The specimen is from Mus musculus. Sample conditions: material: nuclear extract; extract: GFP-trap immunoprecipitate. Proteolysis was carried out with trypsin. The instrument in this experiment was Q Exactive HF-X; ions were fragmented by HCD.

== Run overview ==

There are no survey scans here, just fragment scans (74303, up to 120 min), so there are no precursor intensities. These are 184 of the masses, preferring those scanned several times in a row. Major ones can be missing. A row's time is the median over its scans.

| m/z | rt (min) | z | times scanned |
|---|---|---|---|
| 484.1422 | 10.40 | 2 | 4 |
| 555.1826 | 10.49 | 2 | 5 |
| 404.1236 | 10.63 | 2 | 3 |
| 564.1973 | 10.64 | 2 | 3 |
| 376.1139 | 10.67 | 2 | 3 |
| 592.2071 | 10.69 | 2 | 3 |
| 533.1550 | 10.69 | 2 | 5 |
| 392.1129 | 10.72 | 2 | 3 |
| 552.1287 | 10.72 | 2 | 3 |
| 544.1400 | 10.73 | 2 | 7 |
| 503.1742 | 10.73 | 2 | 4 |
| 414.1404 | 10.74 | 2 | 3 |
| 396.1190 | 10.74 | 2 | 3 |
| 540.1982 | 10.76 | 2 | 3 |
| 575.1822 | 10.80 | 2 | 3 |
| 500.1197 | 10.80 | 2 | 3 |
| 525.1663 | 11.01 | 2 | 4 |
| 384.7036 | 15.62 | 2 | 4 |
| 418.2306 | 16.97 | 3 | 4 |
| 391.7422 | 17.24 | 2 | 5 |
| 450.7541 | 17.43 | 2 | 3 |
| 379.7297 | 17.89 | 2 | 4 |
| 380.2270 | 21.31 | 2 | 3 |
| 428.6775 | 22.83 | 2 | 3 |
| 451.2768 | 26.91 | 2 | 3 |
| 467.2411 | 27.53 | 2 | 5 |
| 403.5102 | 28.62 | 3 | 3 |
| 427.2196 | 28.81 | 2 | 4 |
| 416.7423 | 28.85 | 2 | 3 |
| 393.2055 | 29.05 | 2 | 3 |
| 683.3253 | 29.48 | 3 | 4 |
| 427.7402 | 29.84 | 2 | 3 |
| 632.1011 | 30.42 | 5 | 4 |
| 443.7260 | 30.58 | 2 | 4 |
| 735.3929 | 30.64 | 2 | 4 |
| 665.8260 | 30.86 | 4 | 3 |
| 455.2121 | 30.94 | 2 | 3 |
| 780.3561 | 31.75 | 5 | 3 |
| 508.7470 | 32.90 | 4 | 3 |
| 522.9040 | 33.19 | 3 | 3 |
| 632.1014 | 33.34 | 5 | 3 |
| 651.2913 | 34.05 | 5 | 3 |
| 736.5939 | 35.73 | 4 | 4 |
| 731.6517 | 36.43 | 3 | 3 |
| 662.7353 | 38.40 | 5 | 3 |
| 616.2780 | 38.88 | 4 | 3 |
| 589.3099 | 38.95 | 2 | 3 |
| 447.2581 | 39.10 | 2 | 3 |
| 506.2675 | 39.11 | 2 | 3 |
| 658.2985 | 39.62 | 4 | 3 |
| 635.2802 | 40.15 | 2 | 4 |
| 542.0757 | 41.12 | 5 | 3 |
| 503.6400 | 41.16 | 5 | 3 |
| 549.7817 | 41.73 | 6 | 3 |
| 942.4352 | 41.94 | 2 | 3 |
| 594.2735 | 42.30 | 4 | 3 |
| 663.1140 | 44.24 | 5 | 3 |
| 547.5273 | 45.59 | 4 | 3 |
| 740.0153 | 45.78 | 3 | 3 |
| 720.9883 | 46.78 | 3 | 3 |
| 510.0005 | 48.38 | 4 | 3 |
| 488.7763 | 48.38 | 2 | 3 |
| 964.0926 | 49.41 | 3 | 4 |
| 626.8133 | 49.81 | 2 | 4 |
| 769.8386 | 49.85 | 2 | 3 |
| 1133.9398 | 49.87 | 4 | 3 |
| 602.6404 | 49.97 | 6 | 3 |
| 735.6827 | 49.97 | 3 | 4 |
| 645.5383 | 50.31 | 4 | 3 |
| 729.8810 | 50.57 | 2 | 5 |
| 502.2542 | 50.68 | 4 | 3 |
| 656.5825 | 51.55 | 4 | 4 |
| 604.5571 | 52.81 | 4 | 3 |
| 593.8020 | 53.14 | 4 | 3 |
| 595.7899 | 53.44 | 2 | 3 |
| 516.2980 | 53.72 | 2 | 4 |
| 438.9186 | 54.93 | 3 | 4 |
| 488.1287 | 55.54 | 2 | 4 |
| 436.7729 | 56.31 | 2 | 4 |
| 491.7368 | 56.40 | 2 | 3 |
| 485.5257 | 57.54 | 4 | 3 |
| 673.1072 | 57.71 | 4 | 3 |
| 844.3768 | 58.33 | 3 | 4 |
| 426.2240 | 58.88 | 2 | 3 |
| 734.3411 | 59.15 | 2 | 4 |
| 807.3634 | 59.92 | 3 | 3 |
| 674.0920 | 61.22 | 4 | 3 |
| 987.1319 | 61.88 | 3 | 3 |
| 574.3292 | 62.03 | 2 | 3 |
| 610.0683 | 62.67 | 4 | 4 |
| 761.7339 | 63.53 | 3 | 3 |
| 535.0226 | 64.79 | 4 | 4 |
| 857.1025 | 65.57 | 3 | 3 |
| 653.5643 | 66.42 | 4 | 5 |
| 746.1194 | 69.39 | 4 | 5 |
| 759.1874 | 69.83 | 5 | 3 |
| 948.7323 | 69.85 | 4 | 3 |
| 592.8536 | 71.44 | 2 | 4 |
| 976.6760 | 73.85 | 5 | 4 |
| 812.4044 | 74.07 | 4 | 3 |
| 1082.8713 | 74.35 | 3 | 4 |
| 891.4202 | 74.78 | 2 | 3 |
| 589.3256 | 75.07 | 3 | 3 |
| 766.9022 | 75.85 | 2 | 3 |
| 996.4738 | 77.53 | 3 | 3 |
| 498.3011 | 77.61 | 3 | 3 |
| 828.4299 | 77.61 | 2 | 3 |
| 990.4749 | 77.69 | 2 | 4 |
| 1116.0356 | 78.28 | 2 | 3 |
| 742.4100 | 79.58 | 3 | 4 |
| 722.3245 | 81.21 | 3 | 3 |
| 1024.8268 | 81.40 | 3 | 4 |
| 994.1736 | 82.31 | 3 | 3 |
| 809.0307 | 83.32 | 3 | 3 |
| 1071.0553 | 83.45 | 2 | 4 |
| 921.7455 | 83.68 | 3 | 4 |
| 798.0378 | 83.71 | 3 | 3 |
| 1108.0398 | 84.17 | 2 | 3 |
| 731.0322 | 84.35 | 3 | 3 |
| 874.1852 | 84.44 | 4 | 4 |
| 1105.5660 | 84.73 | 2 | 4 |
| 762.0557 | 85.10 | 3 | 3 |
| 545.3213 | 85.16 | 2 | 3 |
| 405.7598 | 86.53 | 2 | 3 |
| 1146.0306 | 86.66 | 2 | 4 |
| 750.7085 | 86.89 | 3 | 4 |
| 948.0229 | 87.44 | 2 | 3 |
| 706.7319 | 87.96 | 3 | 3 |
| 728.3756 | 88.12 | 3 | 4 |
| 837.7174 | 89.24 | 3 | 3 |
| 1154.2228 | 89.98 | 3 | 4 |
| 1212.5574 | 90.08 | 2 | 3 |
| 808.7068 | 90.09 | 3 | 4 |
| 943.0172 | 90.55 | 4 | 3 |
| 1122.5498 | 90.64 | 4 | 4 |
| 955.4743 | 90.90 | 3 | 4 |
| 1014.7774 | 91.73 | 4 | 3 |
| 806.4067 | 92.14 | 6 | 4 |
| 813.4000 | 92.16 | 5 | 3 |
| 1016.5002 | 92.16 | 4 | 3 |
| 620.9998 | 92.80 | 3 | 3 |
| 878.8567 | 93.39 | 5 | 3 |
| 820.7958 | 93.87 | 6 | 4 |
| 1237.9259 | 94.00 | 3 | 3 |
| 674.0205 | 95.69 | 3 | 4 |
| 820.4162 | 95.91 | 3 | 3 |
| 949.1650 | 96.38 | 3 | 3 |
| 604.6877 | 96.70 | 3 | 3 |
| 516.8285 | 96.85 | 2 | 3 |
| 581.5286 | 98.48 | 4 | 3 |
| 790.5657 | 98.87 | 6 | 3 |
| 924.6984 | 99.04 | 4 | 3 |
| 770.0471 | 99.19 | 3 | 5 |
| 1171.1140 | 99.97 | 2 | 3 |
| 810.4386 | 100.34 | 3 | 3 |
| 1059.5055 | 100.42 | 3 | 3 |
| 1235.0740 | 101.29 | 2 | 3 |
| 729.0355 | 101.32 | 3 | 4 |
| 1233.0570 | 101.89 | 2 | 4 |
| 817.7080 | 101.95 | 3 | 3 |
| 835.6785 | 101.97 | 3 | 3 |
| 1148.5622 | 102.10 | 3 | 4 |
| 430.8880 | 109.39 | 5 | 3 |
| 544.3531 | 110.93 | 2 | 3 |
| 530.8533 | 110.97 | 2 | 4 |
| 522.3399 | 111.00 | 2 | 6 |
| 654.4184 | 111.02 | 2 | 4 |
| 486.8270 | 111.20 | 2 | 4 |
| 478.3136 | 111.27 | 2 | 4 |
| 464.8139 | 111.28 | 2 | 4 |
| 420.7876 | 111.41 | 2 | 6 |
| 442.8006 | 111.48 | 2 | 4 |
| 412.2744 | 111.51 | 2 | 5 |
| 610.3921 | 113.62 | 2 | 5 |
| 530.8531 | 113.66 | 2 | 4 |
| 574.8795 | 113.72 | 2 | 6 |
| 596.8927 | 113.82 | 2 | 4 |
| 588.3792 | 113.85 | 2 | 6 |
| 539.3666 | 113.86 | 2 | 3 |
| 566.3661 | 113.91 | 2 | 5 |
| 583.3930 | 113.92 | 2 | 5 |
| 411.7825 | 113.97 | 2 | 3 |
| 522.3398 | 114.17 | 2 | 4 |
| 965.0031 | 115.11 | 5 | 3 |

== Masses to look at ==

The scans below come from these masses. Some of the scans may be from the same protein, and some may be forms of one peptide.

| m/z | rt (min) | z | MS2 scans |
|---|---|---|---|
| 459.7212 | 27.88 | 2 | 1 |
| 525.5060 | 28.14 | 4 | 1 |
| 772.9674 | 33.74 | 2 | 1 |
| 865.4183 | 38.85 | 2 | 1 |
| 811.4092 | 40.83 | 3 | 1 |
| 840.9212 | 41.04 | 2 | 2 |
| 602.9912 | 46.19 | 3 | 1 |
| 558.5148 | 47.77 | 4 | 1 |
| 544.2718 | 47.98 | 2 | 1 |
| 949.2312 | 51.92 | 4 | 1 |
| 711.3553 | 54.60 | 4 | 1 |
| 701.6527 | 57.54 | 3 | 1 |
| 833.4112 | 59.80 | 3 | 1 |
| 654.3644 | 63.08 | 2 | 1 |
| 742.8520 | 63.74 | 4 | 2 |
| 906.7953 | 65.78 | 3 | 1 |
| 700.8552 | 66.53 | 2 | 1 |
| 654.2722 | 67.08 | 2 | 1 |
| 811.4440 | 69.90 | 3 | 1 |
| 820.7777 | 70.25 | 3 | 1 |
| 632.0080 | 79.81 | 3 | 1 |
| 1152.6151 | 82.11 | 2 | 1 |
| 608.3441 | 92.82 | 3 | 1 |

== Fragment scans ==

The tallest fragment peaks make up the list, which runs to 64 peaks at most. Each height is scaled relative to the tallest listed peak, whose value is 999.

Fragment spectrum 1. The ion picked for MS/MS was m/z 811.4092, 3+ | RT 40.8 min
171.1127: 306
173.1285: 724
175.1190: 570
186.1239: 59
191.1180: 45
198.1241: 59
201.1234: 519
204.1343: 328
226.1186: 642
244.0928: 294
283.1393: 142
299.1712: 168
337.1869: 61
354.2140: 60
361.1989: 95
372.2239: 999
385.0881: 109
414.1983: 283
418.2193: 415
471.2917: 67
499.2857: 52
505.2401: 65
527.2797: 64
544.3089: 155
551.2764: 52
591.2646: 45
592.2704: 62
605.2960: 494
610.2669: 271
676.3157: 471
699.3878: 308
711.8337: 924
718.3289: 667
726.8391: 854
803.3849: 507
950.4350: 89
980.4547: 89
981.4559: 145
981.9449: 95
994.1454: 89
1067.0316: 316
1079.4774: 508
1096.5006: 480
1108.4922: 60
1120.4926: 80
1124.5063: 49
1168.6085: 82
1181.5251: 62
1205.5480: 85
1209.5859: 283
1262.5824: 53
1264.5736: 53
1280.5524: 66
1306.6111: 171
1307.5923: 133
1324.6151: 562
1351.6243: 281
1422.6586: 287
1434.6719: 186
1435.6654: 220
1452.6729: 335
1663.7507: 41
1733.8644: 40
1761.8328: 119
What each peak is: 372.2239 (y3) | 471.2917 (y4) | 699.3878 (y6) | 499.2857 (y9(2+)) | 1168.6085 (y11) | 1067.0316 (y20(2+)) | 551.2764 (b11(2+)) | 1435.6654 (b14) | 718.3289 (b14(2+)) | 803.3849 (b16(2+)) | 1733.8644 (b17) | 981.4559 (b19(2+)) | 354.2140 (y3-H2O) | 283.1393 (b3-NH3) | 299.1712 (internal AVQ)
Top hit: GNKPGGPQLDHYGNAVQPMVPQK (probable, 90%)
Protein: Mitotic deacetylase associated SANT domain protein (Mideas, E9Q2I4)

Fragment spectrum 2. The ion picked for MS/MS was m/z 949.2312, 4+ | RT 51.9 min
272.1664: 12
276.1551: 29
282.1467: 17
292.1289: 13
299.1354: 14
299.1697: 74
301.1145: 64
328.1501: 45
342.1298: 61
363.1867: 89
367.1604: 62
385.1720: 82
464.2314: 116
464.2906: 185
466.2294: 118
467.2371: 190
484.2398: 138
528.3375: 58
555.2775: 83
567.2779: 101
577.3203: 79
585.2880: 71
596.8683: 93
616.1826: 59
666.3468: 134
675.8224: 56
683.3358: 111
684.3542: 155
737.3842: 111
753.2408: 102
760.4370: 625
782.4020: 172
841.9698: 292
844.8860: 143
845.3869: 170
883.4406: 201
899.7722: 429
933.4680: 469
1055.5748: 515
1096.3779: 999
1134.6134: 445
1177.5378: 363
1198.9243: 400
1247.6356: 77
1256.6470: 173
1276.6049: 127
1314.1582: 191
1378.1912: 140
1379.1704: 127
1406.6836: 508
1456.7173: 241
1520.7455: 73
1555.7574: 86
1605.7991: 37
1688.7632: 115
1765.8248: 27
What each peak is: 464.2906 (y8(2+)) | 528.3375 (y9(2+)) | 596.8683 (y10(2+)) | 760.4370 (y13(2+)) | 841.9698 (y14(2+)) | 1055.5748 (y18(2+)) | 1134.6134 (y20(2+)) | 1256.6470 (y22(2+)) | 1314.1582 (y23(2+)) | 1378.1912 (y25(2+)) | 1406.6836 (y26(2+)) | 1555.7574 (y29(2+)) | 585.2880 (b6) | 684.3542 (b7) | 883.4406 (b9) | 1247.6356 (y22-H2O(2+)) | 567.2779 (b6-H2O) | 666.3468 (b7-H2O) | 737.3842 (b8-H2O) | 292.1289 (internal QY) | 299.1697 (internal VAQ) | 301.1145 (internal GGAD) | 328.1501 (internal PTE) | 385.1720 (internal GPTE)
Top hit: TVGPTEVAQVGGADEDGTGLEQYPTEHKPSVIVTRR (probable, 90%)
Protein: Mitotic deacetylase associated SANT domain protein (Mideas, E9Q2I4)

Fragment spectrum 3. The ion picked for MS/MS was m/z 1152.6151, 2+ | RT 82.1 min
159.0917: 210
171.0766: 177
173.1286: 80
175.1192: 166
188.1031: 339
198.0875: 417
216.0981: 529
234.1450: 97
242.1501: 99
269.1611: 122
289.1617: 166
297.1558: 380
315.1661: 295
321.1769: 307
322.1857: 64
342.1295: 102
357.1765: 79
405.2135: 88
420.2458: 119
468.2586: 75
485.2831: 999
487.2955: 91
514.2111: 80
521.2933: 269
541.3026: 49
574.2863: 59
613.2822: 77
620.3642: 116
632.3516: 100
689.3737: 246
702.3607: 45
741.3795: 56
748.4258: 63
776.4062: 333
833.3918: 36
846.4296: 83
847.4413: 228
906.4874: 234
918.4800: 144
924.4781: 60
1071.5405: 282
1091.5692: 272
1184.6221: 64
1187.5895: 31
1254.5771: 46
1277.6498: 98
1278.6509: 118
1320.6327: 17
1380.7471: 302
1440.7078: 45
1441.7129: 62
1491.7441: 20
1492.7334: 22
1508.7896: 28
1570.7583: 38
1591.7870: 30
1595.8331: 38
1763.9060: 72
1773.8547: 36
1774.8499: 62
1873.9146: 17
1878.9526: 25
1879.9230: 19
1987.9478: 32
What each peak is: 175.1192 (y1) | 846.4296 (y7) | 1071.5405 (y9) | 1184.6221 (y10) | 1380.7471 (y12) | 1595.8331 (y14) | 1878.9526 (y17) | 541.3026 (b5) | 924.4781 (b9)
Top hit: ALLQDPASQPVLPQPQMAFPR (probable, 90%)
Protein: Mitotic deacetylase associated SANT domain protein (Mideas, E9Q2I4)

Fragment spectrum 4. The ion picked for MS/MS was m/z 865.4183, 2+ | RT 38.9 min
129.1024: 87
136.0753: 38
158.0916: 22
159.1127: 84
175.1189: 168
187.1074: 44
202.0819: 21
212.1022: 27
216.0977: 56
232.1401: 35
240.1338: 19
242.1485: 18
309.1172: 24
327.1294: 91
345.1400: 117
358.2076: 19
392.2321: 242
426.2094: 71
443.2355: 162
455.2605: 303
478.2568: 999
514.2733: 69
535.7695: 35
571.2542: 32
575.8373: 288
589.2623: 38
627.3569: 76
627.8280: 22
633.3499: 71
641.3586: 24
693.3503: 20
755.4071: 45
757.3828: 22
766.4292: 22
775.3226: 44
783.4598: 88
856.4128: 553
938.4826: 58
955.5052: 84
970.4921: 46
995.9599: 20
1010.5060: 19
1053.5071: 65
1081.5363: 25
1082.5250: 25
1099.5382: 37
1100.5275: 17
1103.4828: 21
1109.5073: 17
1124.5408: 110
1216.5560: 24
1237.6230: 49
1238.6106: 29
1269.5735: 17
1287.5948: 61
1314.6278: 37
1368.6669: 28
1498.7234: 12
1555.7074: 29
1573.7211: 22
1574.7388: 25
What each peak is: 175.1189 (y1) | 232.1401 (y2) | 443.2355 (y4) | 514.2733 (y5) | 627.3569 (y6) | 783.4598 (y7) | 955.5052 (y9) | 478.2568 (y9(2+)) | 535.7695 (y10(2+)) | 627.8280 (y12(2+)) | 693.3503 (y13(2+)) | 757.3828 (y14(2+)) | 345.1400 (b3) | 589.2623 (b5) | 775.3226 (b7) | 1103.4828 (b10) | 1216.5560 (b11) | 1287.5948 (b12) | 1555.7074 (b15) | 158.0916 (y1-NH3) | 426.2094 (y4-NH3) | 766.4292 (y7-NH3) | 938.4826 (y9-NH3) | 1053.5071 (y10-NH3) | 1124.5408 (y11-NH3) | 1237.6230 (y12-NH3) | 1368.6669 (y13-NH3) | 327.1294 (b3-H2O) | 571.2542 (b5-H2O) | 1269.5735 (b12-H2O) | 856.4128 (parent-H2O(2+)) | 212.1022 (internal PN) | 216.0977 (internal SQ)
Top hit: ESQMLADGDRLAPNGR (secure, 99%)
Protein: Mitotic deacetylase associated SANT domain protein (Mideas, E9Q2I4)

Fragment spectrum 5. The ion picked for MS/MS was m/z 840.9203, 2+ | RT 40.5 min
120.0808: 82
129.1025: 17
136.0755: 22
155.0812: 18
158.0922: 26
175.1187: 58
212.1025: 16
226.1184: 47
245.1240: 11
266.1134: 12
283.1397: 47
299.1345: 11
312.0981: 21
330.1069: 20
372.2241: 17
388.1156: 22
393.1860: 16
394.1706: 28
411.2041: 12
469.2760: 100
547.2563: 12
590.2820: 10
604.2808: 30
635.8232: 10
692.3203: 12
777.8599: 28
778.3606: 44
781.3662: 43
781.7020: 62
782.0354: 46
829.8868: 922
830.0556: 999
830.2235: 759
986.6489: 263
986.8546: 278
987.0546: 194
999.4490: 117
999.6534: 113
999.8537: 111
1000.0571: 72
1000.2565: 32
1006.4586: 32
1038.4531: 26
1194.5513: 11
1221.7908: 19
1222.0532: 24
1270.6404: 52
What each peak is: 372.2241 (y3) | 469.2760 (y4) | 1270.6404 (y12) | 635.8232 (y12(2+)) | 283.1397 (b3) | 129.1025 (y1-H2O) | 266.1134 (b3-NH3) | 393.1860 (b4-H2O) | 394.1706 (b4-NH3) | 1194.5513 (b12-H2O) | 158.0922 (a2) | 120.0808 (immonium F)
Top hit: QGPQPSNPTASFPPQK (probable, 90%)
Protein: Mitotic deacetylase associated SANT domain protein (Mideas, E9Q2I4)

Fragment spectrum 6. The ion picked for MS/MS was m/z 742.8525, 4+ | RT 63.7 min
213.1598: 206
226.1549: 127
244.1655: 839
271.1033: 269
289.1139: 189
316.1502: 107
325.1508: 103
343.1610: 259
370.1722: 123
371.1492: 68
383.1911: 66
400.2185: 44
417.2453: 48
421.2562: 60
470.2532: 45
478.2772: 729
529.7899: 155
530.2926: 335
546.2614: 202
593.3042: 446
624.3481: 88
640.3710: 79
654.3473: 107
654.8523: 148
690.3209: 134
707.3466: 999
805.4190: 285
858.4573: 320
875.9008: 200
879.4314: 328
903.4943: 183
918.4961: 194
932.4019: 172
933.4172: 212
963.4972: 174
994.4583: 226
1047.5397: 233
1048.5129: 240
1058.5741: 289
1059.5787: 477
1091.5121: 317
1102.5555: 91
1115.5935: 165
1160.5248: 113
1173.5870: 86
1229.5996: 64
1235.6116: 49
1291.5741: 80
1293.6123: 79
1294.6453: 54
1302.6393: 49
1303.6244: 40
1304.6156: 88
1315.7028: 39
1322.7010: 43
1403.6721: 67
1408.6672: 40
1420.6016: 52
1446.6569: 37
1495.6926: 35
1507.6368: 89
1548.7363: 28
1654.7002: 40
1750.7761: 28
What each peak is: 244.1655 (y2) | 624.3481 (y5) | 1102.5555 (y9) | 1173.5870 (y10) | 1302.6393 (y11) | 1403.6721 (y12) | 1750.7761 (y15) | 875.9008 (y15(2+)) | 213.1598 (b2) | 470.2532 (b5) | 640.3710 (b7) | 226.1549 (y2-H2O)
Top hit: VLGEAGLSETNFSEMTEATDYVHKDPK (probable, 90%)
Protein: SWI/SNF-related matrix-associated actin-dependent regulator of chromatin subfamily A-like protein 1 (Smarcal1, Q8BJL0)

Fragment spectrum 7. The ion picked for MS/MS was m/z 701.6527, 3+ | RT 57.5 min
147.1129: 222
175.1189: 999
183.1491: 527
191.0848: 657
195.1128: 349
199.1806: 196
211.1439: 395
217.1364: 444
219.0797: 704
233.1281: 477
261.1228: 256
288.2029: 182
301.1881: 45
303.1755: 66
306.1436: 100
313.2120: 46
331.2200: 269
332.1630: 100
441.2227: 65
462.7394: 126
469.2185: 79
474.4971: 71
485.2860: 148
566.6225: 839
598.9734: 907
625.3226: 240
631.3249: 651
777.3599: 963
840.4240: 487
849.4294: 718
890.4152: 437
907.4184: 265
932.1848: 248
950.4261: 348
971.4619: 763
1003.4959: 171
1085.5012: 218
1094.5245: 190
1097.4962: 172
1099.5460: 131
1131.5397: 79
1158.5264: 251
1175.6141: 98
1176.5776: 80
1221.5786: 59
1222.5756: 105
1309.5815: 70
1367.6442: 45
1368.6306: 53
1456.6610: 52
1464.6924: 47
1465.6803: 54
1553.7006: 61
What each peak is: 175.1189 (y1) | 288.2029 (y2) | 971.4619 (y8) | 1085.5012 (y9) | 1309.5815 (y11) | 1456.6610 (y12) | 1553.7006 (y13) | 777.3599 (y13(2+)) | 907.4184 (y15(2+)) | 219.0797 (b2) | 191.0848 (a2) | 469.2185 (internal PFSH)
Top hit: SMAPYPFSHNPDMNPELR (secure, 99%)
Protein: Mitotic deacetylase associated SANT domain protein (Mideas, E9Q2I4)

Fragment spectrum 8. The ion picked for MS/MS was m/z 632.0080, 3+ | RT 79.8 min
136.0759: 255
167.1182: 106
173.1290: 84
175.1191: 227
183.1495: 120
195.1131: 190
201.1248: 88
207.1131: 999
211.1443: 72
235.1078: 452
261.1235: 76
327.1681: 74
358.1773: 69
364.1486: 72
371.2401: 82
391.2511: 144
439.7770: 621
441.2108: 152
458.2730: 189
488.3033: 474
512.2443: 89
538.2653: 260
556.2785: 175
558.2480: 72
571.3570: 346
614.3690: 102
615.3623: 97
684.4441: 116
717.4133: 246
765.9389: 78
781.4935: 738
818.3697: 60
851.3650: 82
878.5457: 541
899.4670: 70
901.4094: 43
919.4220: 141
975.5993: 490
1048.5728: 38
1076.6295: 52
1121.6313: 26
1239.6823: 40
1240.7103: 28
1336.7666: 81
What each peak is: 175.1191 (y1) | 371.2401 (y3) | 458.2730 (y4) | 571.3570 (y5) | 684.4441 (y6) | 781.4935 (y7) | 391.2511 (y7(2+)) | 878.5457 (y8) | 439.7770 (y8(2+)) | 975.5993 (y9) | 488.3033 (y9(2+)) | 1336.7666 (y12) | 717.4133 (y13(2+)) | 765.9389 (y14(2+)) | 235.1078 (b2) | 364.1486 (b3) | 818.3697 (b7) | 919.4220 (b8) | 901.4094 (b8-H2O) | 207.1131 (a2) | 167.1182 (internal PP-CO) | 173.1290 (internal LS-CO) | 183.1495 (internal PI-CO) | 195.1131 (internal PP) | 201.1248 (internal LS) | 211.1443 (internal PI) | 261.1235 (internal PY) | 358.1773 (internal PPY) | 556.2785 (internal PPPYT) | 136.0759 (immonium Y)
Top hit: SFEPPPYTPPPILSPVR (secure, 99%)
Protein: Mitotic deacetylase associated SANT domain protein (Mideas, E9Q2I4)

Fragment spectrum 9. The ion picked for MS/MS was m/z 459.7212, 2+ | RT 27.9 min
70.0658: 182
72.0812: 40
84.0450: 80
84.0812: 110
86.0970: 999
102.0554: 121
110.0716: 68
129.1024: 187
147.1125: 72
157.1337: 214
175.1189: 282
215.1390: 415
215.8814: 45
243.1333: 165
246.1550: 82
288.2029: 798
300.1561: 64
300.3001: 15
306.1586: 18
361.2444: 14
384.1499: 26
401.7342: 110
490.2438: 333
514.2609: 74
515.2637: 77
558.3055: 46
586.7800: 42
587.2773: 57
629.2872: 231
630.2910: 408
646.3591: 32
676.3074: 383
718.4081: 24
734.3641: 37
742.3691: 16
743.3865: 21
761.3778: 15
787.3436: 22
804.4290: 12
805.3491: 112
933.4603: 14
What each peak is: 175.1189 (y1) | 306.1586 (y2) | 490.2438 (y4) | 676.3074 (y6) | 805.3491 (y7) | 243.1333 (b2) | 300.1561 (b3) | 787.3436 (y7-H2O) | 215.1390 (a2) | 70.0658 (immonium P) | 84.0450 (immonium E-H2O) | 86.0970 (immonium L/I) | 102.0554 (immonium E)
Top hit: LEGEPSMR (secure, 99%)
Protein: Mitotic deacetylase associated SANT domain protein (Mideas, E9Q2I4)

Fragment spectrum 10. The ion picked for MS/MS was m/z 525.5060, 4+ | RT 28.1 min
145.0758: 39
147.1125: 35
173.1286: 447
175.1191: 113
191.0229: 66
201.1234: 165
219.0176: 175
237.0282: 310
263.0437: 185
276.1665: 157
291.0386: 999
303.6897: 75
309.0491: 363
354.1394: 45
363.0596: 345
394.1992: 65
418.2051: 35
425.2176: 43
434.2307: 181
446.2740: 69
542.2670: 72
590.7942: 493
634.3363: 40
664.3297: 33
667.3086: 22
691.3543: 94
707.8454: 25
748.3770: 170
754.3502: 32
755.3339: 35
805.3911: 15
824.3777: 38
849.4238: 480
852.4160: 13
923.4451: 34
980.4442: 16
What each peak is: 175.1191 (y1) | 434.2307 (y7(2+)) | 542.2670 (y9(2+)) | 590.7942 (y10(2+)) | 394.1992 (y10(3+)) | 664.3297 (y11(2+)) | 707.8454 (y12(2+)) | 354.1394 (b3-NH3) | 754.3502 (b7-H2O) | 755.3339 (b7-NH3)
Top hit: QQNLSNSFPTDQRPHSSR (probable, 90%)
Protein: SWI/SNF-related matrix-associated actin-dependent regulator of chromatin subfamily A-like protein 1 (Smarcal1, Q8BJL0)

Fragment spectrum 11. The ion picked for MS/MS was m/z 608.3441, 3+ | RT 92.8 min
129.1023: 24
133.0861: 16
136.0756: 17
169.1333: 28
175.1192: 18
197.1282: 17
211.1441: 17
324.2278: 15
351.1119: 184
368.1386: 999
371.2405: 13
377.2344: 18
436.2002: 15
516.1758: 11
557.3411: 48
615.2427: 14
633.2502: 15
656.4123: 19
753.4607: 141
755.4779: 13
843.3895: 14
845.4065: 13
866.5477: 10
What each peak is: 175.1192 (y1) | 371.2405 (y3) | 557.3411 (y5) | 656.4123 (y6) | 753.4607 (y7) | 377.2344 (y7(2+)) | 866.5477 (y8) | 633.2502 (b6) | 843.3895 (b8) | 516.1758 (b5-H2O) | 615.2427 (b6-H2O)
Top hit: EESGMVPLIIPVSVPVR picked at isotope +1 (secure, 99%)
Protein: Mitotic deacetylase associated SANT domain protein (Mideas, E9Q2I4)

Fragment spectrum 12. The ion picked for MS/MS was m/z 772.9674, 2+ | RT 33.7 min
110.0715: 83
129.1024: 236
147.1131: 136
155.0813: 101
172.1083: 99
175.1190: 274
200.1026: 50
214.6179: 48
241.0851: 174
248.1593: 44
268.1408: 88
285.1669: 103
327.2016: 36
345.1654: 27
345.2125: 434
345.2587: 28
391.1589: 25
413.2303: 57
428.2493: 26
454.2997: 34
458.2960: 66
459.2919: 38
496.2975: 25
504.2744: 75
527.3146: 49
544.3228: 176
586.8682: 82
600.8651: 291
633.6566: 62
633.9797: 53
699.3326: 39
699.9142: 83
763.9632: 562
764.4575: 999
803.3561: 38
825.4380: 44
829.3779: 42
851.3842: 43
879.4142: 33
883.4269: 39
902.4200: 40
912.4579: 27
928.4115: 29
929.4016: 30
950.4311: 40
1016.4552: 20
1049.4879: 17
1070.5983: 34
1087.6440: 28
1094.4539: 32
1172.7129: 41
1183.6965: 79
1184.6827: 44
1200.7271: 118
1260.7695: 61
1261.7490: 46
What each peak is: 147.1131 (y1) | 248.1593 (y2) | 345.2125 (y3) | 458.2960 (y4) | 1260.7695 (y11) | 285.1669 (b2) | 1087.6440 (b9) | 544.3228 (b9(2+)) | 1200.7271 (b10) | 600.8651 (b10(2+)) | 699.9142 (b12(2+)) | 129.1024 (y1-H2O) | 327.2016 (y3-H2O) | 268.1408 (b2-NH3) | 1183.6965 (b10-NH3) | 763.9632 (parent-H2O(2+)) | 764.4575 (parent-NH3(2+))
Top hit: QRPRPEPLIIPTK (probable, 90%)
Protein: Mitotic deacetylase associated SANT domain protein (Mideas, E9Q2I4)

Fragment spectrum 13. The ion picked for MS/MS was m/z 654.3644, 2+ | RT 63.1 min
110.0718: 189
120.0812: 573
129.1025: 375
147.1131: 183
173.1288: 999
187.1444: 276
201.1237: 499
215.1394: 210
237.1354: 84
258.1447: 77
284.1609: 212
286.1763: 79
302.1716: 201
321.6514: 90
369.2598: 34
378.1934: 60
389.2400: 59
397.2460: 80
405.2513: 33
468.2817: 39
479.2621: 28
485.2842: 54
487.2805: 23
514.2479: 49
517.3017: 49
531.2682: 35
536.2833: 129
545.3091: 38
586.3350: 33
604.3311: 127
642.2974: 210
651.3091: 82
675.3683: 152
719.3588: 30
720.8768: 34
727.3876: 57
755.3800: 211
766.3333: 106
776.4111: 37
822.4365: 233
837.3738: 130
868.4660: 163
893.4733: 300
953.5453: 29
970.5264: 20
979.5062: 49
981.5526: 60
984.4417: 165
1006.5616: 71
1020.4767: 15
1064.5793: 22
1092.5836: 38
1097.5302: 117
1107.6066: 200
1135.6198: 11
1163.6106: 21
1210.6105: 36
What each peak is: 147.1131 (y1) | 389.2400 (y3) | 517.3017 (y4) | 604.3311 (y5) | 675.3683 (y6) | 822.4365 (y7) | 893.4733 (y8) | 1006.5616 (y9) | 1107.6066 (y10) | 201.1237 (b2) | 302.1716 (b3) | 129.1025 (y1-H2O) | 258.1447 (y2-H2O) | 284.1609 (b3-H2O) | 397.2460 (b4-H2O) | 468.2817 (b5-H2O) | 173.1288 (a2) | 187.1444 (internal TL-CO) | 215.1394 (internal TL) | 286.1763 (internal TLA) | 120.0812 (immonium F)
Top hit: TVTLAFASQLEK (secure, 99%)
Protein: SWI/SNF-related matrix-associated actin-dependent regulator of chromatin subfamily A-like protein 1 (Smarcal1, Q8BJL0)

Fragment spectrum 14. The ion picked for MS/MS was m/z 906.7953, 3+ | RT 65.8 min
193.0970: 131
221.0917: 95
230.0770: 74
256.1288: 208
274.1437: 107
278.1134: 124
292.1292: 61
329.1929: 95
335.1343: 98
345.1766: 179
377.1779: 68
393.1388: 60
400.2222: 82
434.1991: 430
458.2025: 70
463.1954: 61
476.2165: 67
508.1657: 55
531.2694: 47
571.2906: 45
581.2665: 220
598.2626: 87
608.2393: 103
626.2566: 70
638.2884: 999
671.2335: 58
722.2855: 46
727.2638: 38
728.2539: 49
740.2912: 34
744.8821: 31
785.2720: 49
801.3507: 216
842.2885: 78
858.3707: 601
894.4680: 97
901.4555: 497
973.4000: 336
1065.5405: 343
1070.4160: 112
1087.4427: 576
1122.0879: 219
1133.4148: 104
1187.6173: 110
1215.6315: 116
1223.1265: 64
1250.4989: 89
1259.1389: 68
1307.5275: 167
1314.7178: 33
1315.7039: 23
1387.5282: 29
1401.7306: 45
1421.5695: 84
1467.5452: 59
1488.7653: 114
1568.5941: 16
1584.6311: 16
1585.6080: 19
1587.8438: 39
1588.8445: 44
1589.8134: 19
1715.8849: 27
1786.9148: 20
What each peak is: 329.1929 (y3) | 531.2694 (y5) | 901.4555 (y9) | 1215.6315 (y11) | 1314.7178 (y12) | 1401.7306 (y13) | 1488.7653 (y14) | 744.8821 (y14(2+)) | 1587.8438 (y15) | 1715.8849 (y16) | 1786.9148 (y17) | 1065.5405 (y20(2+)) | 1122.0879 (y21(2+)) | 1187.6173 (y22(2+)) | 1223.1265 (y23(2+)) | 274.1437 (b3) | 345.1766 (b4) | 476.2165 (b5) | 256.1288 (b3-H2O) | 458.2025 (b5-H2O) | 571.2906 (b6-H2O) | 1588.8445 (y15 13C)
Top hit: TTAAMLSQQAQVSSVKWPSSVMAPGR (secure, 99%)
Protein: Mitotic deacetylase associated SANT domain protein (Mideas, E9Q2I4)
Probably co-isolated: GAYGGGYGGYDDYNGYNDGYGFGSDR (3+, m/z 906.35): 292.1292 (b3) | 377.1779 (y3) | 434.1991 (y4) | 463.1954 (b6) | 581.2665 (y5) | 626.2566 (b7) | 638.2884 (y6) | 801.3507 (y7) | 858.3707 (y8) | 973.4000 (y9) | 1087.4427 (y10) | 1133.4148 (b12) | 1250.4989 (y11) | 1307.5275 (y12) | 1421.5695 (y13) | 1467.5452 (b15) | 1584.6311 (y14)

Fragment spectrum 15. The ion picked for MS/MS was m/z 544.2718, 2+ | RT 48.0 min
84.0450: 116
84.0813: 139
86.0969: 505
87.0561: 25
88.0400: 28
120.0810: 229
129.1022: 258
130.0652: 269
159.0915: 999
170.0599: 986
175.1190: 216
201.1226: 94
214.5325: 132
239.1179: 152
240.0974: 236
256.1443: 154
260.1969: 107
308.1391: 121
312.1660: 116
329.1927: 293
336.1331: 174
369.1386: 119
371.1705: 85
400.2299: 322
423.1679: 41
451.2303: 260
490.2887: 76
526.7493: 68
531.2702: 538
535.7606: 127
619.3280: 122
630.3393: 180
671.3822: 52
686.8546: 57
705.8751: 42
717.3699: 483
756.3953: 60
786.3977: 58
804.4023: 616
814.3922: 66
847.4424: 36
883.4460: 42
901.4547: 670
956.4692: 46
Relative to scan 14, this peptide measures about 1630.84 Da lighter. Shared peaks include that scan's y3, y5 and y9.
What each peak is: 175.1190 (y1) | 329.1927 (y3) | 400.2299 (y4) | 531.2702 (y5) | 630.3393 (y6) | 717.3699 (y7) | 804.4023 (y8) | 901.4547 (y9) | 451.2303 (y9(2+)) | 371.1705 (b3) | 312.1660 (y3-NH3) | 786.3977 (y8-H2O) | 883.4460 (y9-H2O) | 256.1443 (a2) | 535.7606 (parent-NH3(2+)) | 159.0915 (immonium W)
Top hit: WPSSVMAPGR (secure, 99%)
Protein: Mitotic deacetylase associated SANT domain protein (Mideas, E9Q2I4)

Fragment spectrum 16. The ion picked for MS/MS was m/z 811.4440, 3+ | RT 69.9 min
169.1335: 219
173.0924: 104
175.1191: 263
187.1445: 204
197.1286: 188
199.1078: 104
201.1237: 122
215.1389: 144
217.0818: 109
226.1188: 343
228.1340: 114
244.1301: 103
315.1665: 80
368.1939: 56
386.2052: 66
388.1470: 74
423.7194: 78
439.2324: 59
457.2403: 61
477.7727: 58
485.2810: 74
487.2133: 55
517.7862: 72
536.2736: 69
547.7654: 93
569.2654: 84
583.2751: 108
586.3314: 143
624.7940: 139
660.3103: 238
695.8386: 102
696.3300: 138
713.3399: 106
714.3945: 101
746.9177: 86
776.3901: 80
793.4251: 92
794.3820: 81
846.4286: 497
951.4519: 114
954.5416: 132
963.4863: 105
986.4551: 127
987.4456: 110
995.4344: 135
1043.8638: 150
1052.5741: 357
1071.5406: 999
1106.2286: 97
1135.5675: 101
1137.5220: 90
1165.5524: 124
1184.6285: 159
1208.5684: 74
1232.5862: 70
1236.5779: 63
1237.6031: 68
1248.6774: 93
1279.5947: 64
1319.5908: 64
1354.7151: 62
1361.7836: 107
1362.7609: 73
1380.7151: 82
Against scan 3, this peptide measures about 128.09 Da heavier. The peaks in common include scan 3's y1, y7, y9 and y10. Moved by the same mass: that scan's b9 to 1052.5741 (b10 here).
What each peak is: 175.1191 (y1) | 846.4286 (y7) | 423.7194 (y7(2+)) | 1071.5406 (y9) | 536.2736 (y9(2+)) | 1184.6285 (y10) | 1052.5741 (b10) | 1361.7836 (b13) | 517.7862 (b10-H2O(2+))
Top hit: KALLQDPASQPVLPQPQMAFPR (uncertain, 60%); else other (uncertain, 40%)
Protein: Mitotic deacetylase associated SANT domain protein (Mideas, E9Q2I4), if the peptide is right

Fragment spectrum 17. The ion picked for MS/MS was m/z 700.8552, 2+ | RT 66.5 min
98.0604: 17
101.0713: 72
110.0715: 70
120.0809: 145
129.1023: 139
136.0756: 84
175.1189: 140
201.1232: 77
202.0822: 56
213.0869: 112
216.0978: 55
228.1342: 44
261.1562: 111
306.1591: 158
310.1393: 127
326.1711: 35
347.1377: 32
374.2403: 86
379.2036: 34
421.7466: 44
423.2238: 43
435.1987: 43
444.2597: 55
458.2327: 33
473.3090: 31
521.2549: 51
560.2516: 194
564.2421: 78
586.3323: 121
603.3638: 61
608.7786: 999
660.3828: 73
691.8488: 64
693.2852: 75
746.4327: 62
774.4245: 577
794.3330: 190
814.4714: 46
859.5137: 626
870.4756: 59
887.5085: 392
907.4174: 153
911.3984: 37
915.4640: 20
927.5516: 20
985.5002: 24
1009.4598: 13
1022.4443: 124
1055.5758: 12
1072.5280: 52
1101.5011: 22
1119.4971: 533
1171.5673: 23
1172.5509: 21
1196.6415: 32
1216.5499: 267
What each peak is: 261.1562 (y3) | 374.2403 (y4) | 473.3090 (y5) | 870.4756 (y8) | 985.5002 (y9) | 1072.5280 (y10) | 216.0978 (b2) | 129.1023 (y1-H2O) | 1009.4598 (b9-H2O) | 101.0713 (a1) | 691.8488 (parent-H2O(2+)) | 120.0809 (immonium F) | 136.0756 (immonium Y)
Top hit: QSISDSFYVLGGK (probable, 90%)
Protein: SWI/SNF-related matrix-associated actin-dependent regulator of chromatin subfamily A-like protein 1 (Smarcal1, Q8BJL0)
Probably co-isolated: SRLFVGNLPPDITEEEMR (3+, m/z 701.69): 175.1189 (y1) | 306.1591 (y2) | 564.2421 (y4) | 603.3638 (b5) | 660.3828 (b6) | 693.2852 (y5) | 774.4245 (b7) | 794.3330 (y6) | 887.5085 (b8) | 907.4174 (y7) | 1022.4443 (y8) | 1119.4971 (y9) | 1196.6415 (b11) | 1216.5499 (y10)

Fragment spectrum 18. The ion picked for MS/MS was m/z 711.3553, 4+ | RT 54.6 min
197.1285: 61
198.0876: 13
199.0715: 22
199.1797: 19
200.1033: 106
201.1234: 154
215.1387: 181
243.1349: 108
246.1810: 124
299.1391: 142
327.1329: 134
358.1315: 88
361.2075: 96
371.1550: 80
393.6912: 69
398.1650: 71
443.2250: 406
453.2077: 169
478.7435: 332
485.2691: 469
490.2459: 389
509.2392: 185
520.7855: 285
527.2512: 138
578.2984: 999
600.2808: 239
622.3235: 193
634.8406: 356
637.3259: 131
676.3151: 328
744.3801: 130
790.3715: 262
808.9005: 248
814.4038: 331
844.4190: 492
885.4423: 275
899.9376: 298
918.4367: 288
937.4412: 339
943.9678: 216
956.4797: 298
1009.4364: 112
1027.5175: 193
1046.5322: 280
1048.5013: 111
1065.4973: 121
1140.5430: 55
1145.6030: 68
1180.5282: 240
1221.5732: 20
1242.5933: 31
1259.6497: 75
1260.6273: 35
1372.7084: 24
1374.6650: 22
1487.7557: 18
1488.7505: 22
What each peak is: 490.2459 (y4) | 676.3151 (y6) | 918.4367 (y8) | 1046.5322 (y9) | 1145.6030 (y10) | 1259.6497 (y11) | 1487.7557 (y13) | 744.3801 (y13(2+)) | 808.9005 (y14(2+)) | 844.4190 (y15(2+)) | 943.9678 (y17(2+)) | 814.4038 (b8) | 885.4423 (b9) | 443.2250 (b9(2+)) | 956.4797 (b10) | 478.7435 (b10(2+)) | 1027.5175 (b11) | 899.9376 (y16-NH3(2+)) | 197.1285 (internal VP) | 200.1033 (internal AQ) | 215.1387 (internal LE-CO) | 243.1349 (internal LE) | 371.1550 (internal PGTD) | 1488.7505 (y13 13C)
Top hit: STRVPGTDAAAQAEDLNVKLEGEPSMR (secure, 99%)
Protein: Mitotic deacetylase associated SANT domain protein (Mideas, E9Q2I4)

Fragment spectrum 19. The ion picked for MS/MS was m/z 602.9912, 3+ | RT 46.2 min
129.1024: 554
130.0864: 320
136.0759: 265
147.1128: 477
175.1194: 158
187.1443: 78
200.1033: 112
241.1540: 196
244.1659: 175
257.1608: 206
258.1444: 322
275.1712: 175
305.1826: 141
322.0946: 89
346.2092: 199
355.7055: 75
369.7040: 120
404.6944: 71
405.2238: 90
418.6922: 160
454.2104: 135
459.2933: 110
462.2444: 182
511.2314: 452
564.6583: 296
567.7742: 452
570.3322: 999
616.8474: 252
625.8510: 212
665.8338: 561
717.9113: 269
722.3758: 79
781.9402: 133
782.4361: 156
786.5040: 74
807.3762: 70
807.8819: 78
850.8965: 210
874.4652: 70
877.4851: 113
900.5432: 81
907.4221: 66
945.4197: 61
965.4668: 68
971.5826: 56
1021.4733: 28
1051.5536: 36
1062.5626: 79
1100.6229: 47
What each peak is: 147.1128 (y1) | 275.1712 (y2) | 346.2092 (y3) | 459.2933 (y4) | 786.5040 (y7) | 900.5432 (y8) | 971.5826 (y9) | 1100.6229 (y10) | 418.6922 (b6(2+)) | 907.4221 (b7) | 454.2104 (b7(2+)) | 511.2314 (b8(2+)) | 567.7742 (b9(2+)) | 129.1024 (y1-H2O) | 130.0864 (y1-NH3) | 257.1608 (y2-H2O) | 258.1444 (y2-NH3) | 241.1540 (b4-H3PO4(2+)) | 305.1826 (b5-H3PO4(2+)) | 369.7040 (b6-H3PO4(2+)) | 405.2238 (b7-H3PO4(2+)) | 462.2444 (b8-H3PO4(2+)) | 625.8510 (b11-H3PO4(2+)) | 665.8338 (b11-H2O(2+)) | 722.3758 (b12-H2O(2+)) | 717.9113 (b13-H3PO4(2+)) | 781.9402 (b14-H3PO4(2+)) | 570.3322 (parent-H3PO4(3+)) | 200.1033 (internal AQ) | 782.4361 (b14-H3PO4(2+) 13C)
Top hit: RRVS[Phospho]QEANLLTLAQK (secure, 98%)
Protein: Mitotic deacetylase associated SANT domain protein (Mideas, E9Q2I4)

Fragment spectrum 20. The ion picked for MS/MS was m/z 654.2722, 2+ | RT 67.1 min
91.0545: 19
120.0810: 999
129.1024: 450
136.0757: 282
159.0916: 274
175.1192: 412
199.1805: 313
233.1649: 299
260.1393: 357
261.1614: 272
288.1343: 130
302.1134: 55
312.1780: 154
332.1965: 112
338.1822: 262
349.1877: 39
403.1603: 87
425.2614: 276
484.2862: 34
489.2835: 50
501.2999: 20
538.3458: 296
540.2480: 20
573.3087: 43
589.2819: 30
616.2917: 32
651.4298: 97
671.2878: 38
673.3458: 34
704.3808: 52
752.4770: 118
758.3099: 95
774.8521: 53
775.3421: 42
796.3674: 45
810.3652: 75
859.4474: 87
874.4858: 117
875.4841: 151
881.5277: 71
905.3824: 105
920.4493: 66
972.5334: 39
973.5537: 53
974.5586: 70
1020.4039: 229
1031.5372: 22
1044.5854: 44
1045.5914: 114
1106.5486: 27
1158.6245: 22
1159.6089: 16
What each peak is: 175.1192 (y1) | 338.1822 (y2) | 540.2480 (y4) | 671.2878 (y5) | 758.3099 (y6) | 905.3824 (y7) | 1020.4039 (y8) | 288.1343 (b2) | 403.1603 (b3) | 260.1393 (a2) | 302.1134 (internal WD) | 120.0810 (immonium F) | 136.0757 (immonium Y) | 159.0916 (immonium W)
Top hit: TWDFSMSDYR (secure, 99%)
Protein: SWI/SNF-related matrix-associated actin-dependent regulator of chromatin subfamily A-like protein 1 (Smarcal1, Q8BJL0)

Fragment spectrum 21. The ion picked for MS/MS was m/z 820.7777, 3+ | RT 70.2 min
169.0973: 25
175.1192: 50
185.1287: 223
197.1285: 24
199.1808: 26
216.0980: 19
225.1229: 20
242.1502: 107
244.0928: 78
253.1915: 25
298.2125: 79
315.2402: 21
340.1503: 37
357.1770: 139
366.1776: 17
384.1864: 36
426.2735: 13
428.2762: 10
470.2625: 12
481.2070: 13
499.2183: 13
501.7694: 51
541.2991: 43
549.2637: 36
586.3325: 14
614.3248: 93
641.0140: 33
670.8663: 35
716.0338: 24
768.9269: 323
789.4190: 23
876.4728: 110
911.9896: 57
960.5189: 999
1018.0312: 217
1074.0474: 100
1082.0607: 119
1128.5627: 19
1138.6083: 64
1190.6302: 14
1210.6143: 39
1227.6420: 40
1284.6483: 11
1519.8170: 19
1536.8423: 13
Relative to scan 3, the neutral mass is about 156.10 Da heavier. The peaks in common include that scan's b5 and y1. Shifted by that mass: scan 3's y9 to 1227.6420 (y10 here), y12 to 1536.8423 (y13 here).
What each peak is: 175.1192 (y1) | 428.2762 (y3) | 501.7694 (y8(2+)) | 1227.6420 (y10) | 614.3248 (y10(2+)) | 670.8663 (y11(2+)) | 1536.8423 (y13) | 768.9269 (y13(2+)) | 876.4728 (y15(2+)) | 911.9896 (y16(2+)) | 960.5189 (y17(2+)) | 1018.0312 (y18(2+)) | 1082.0607 (y19(2+)) | 1138.6083 (y20(2+)) | 185.1287 (b2) | 298.2125 (b3) | 426.2735 (b4) | 541.2991 (b5) | 1210.6143 (y10-NH3) | 1519.8170 (y13-NH3) | 169.0973 (internal PA) | 197.1285 (internal PV) | 216.0980 (internal SQ) | 242.1502 (internal LQ) | 244.0928 (internal QD) | 357.1770 (internal LQD) | 384.1864 (internal PASQ) | 470.2625 (internal LLQD)
Top hit: ALLQDPASQPVLPQPQMAFPRR (secure, 99%)
Protein: Mitotic deacetylase associated SANT domain protein (Mideas, E9Q2I4)

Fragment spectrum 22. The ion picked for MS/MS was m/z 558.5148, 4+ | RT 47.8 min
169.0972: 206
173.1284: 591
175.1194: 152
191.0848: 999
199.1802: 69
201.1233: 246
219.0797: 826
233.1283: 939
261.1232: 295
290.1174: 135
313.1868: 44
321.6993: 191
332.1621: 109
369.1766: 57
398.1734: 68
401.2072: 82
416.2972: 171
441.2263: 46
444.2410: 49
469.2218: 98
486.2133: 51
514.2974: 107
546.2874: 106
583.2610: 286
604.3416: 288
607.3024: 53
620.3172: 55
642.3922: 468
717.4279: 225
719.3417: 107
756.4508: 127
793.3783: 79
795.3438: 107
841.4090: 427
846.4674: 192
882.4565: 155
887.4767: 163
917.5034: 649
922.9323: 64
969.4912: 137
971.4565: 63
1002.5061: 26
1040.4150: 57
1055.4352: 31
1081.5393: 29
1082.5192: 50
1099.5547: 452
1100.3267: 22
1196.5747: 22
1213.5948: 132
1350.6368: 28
Relative to scan 7, the neutral mass is about 128.09 Da heavier. Recurring here: that scan's b2. Moved by the same mass, divided by the ion's charge: that scan's y2 to 416.2972 (y3 here), y8 to 1099.5547 (y9 here), y9 to 1213.5948 (y10 here), y13(2+) to 841.4090 (y14(2+) here), y15(2+) to 971.4565 (y16(2+) here).
What each peak is: 416.2972 (y3) | 642.3922 (y5) | 321.6993 (y5(2+)) | 887.4767 (y7) | 444.2410 (y7(2+)) | 1002.5061 (y8) | 1099.5547 (y9) | 1213.5948 (y10) | 607.3024 (y10(2+)) | 719.3417 (y12(2+)) | 841.4090 (y14(2+)) | 922.9323 (y15(2+)) | 971.4565 (y16(2+)) | 219.0797 (b2) | 290.1174 (b3) | 313.1868 (y5-NH3(2+)) | 1081.5393 (y9-H2O) | 1082.5192 (y9-NH3) | 1196.5747 (y10-NH3) | 191.0848 (a2) | 169.0972 (internal AP) | 233.1283 (internal PY-CO) | 261.1232 (internal PY) | 332.1621 (internal APY) | 469.2218 (internal PFSH) | 583.2610 (internal PFSHN)
Top hit: SMAPYPFSHNPDMNPELRK (secure, 99%)
Protein: Mitotic deacetylase associated SANT domain protein (Mideas, E9Q2I4)

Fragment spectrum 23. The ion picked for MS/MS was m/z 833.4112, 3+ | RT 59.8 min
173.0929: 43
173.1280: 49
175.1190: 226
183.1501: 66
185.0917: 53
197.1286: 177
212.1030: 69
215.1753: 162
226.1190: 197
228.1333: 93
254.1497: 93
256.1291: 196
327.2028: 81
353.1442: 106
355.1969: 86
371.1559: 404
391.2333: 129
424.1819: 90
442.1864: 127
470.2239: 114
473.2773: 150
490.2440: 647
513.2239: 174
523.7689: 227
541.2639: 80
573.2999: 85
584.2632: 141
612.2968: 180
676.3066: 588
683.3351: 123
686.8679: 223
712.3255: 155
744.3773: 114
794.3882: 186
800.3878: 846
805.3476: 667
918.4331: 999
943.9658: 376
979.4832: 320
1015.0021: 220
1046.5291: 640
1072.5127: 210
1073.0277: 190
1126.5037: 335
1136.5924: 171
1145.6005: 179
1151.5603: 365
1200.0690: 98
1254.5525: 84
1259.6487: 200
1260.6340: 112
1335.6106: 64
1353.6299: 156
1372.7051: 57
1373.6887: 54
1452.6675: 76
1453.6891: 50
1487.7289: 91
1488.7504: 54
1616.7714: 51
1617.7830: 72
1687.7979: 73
Against scan 18, the neutral mass is about 344.18 Da lighter. Recurring here: scan 18's y6, y8, y9, y10, y11, y13, y13(2+) and y17(2+). Shifted by that mass: scan 18's b8 to 470.2239 (b5 here), b9 to 541.2639 (b6 here), b10 to 612.2968 (b7 here), b11 to 683.3351 (b8 here).
What each peak is: 175.1190 (y1) | 490.2440 (y4) | 676.3066 (y6) | 805.3476 (y7) | 918.4331 (y8) | 1046.5291 (y9) | 523.7689 (y9(2+)) | 1145.6005 (y10) | 573.2999 (y10(2+)) | 1259.6487 (y11) | 1372.7051 (y12) | 686.8679 (y12(2+)) | 1487.7289 (y13) | 744.3773 (y13(2+)) | 1616.7714 (y14) | 943.9658 (y17(2+)) | 979.4832 (y18(2+)) | 1015.0021 (y19(2+)) | 1072.5127 (y20(2+)) | 1151.5603 (y22(2+)) | 1200.0690 (y23(2+)) | 197.1286 (b2) | 254.1497 (b3) | 355.1969 (b4) | 470.2239 (b5) | 541.2639 (b6) | 612.2968 (b7) | 683.3351 (b8) | 1126.5037 (b12) | 1353.6299 (b14) | 800.3878 (y14-NH3(2+)) | 1335.6106 (b14-H2O) | 327.2028 (a4) | 185.0917 (internal PS) | 228.1333 (internal LN) | 256.1291 (internal PGT) | 371.1559 (internal PGTD) | 1617.7830 (y14 13C)
Top hit: VPGTDAAAQAEDLNVKLEGEPSMR (secure, 99%)
Protein: Mitotic deacetylase associated SANT domain protein (Mideas, E9Q2I4)

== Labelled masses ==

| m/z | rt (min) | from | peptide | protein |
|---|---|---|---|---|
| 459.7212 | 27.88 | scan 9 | LEGEPSMR | Mideas |
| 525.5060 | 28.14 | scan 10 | QQNLSNSFPTDQRPHSSR | Smarcal1 |
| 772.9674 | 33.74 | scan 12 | QRPRPEPLIIPTK | Mideas |
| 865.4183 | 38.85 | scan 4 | ESQMLADGDRLAPNGR | Mideas |
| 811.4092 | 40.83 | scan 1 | GNKPGGPQLDHYGNAVQPMVPQK | Mideas |
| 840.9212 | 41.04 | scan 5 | QGPQPSNPTASFPPQK | Mideas |
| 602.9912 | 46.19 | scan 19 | RRVS[Phospho]QEANLLTLAQK | Mideas |
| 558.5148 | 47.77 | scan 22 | SMAPYPFSHNPDMNPELRK | Mideas |
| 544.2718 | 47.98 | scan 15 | WPSSVMAPGR | Mideas |
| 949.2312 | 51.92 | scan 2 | TVGPTEVAQVGGADEDGTGLEQYPTEHKPSVIVTRR | Mideas |
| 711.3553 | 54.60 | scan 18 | STRVPGTDAAAQAEDLNVKLEGEPSMR | Mideas |
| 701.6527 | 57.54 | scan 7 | SMAPYPFSHNPDMNPELR | Mideas |
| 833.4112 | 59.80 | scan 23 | VPGTDAAAQAEDLNVKLEGEPSMR | Mideas |
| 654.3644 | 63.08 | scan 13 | TVTLAFASQLEK | Smarcal1 |
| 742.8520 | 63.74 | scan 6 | VLGEAGLSETNFSEMTEATDYVHKDPK | Smarcal1 |
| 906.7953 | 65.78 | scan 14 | TTAAMLSQQAQVSSVKWPSSVMAPGR | Mideas |
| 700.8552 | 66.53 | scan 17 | QSISDSFYVLGGK | Smarcal1 |
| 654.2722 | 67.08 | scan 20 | TWDFSMSDYR | Smarcal1 |
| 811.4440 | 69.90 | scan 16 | KALLQDPASQPVLPQPQMAFPR (uncertain) | Mideas, if the peptide is right |
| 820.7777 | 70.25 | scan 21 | ALLQDPASQPVLPQPQMAFPRR | Mideas |
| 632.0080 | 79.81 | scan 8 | SFEPPPYTPPPILSPVR | Mideas |
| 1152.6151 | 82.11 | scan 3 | ALLQDPASQPVLPQPQMAFPR | Mideas |
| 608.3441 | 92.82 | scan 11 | EESGMVPLIIPVSVPVR picked at isotope +1 | Mideas |

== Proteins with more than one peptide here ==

- Scans 1, 2, 3, 4, 5, 7, 8, 9, 11, 12, 14, 15, 18, 19, 21, 22 and 23: 17 peptides of Mitotic deacetylase associated SANT domain protein (Mideas, E9Q2I4). These scans cover residues 83-108, 167-189, 235-250, 300-340, 401-416, 453-467, 510-562, 564-590, 594-606 and 640-656 of its 1089 residues. Scan 16 may belong here too.
- Scans 6, 10, 13, 17 and 20: 5 peptides of SWI/SNF-related matrix-associated actin-dependent regulator of chromatin subfamily A-like protein 1 (Smarcal1, Q8BJL0). These scans cover residues 71-88, 169-181, 242-251, 359-370 and 810-836 of its 910 residues.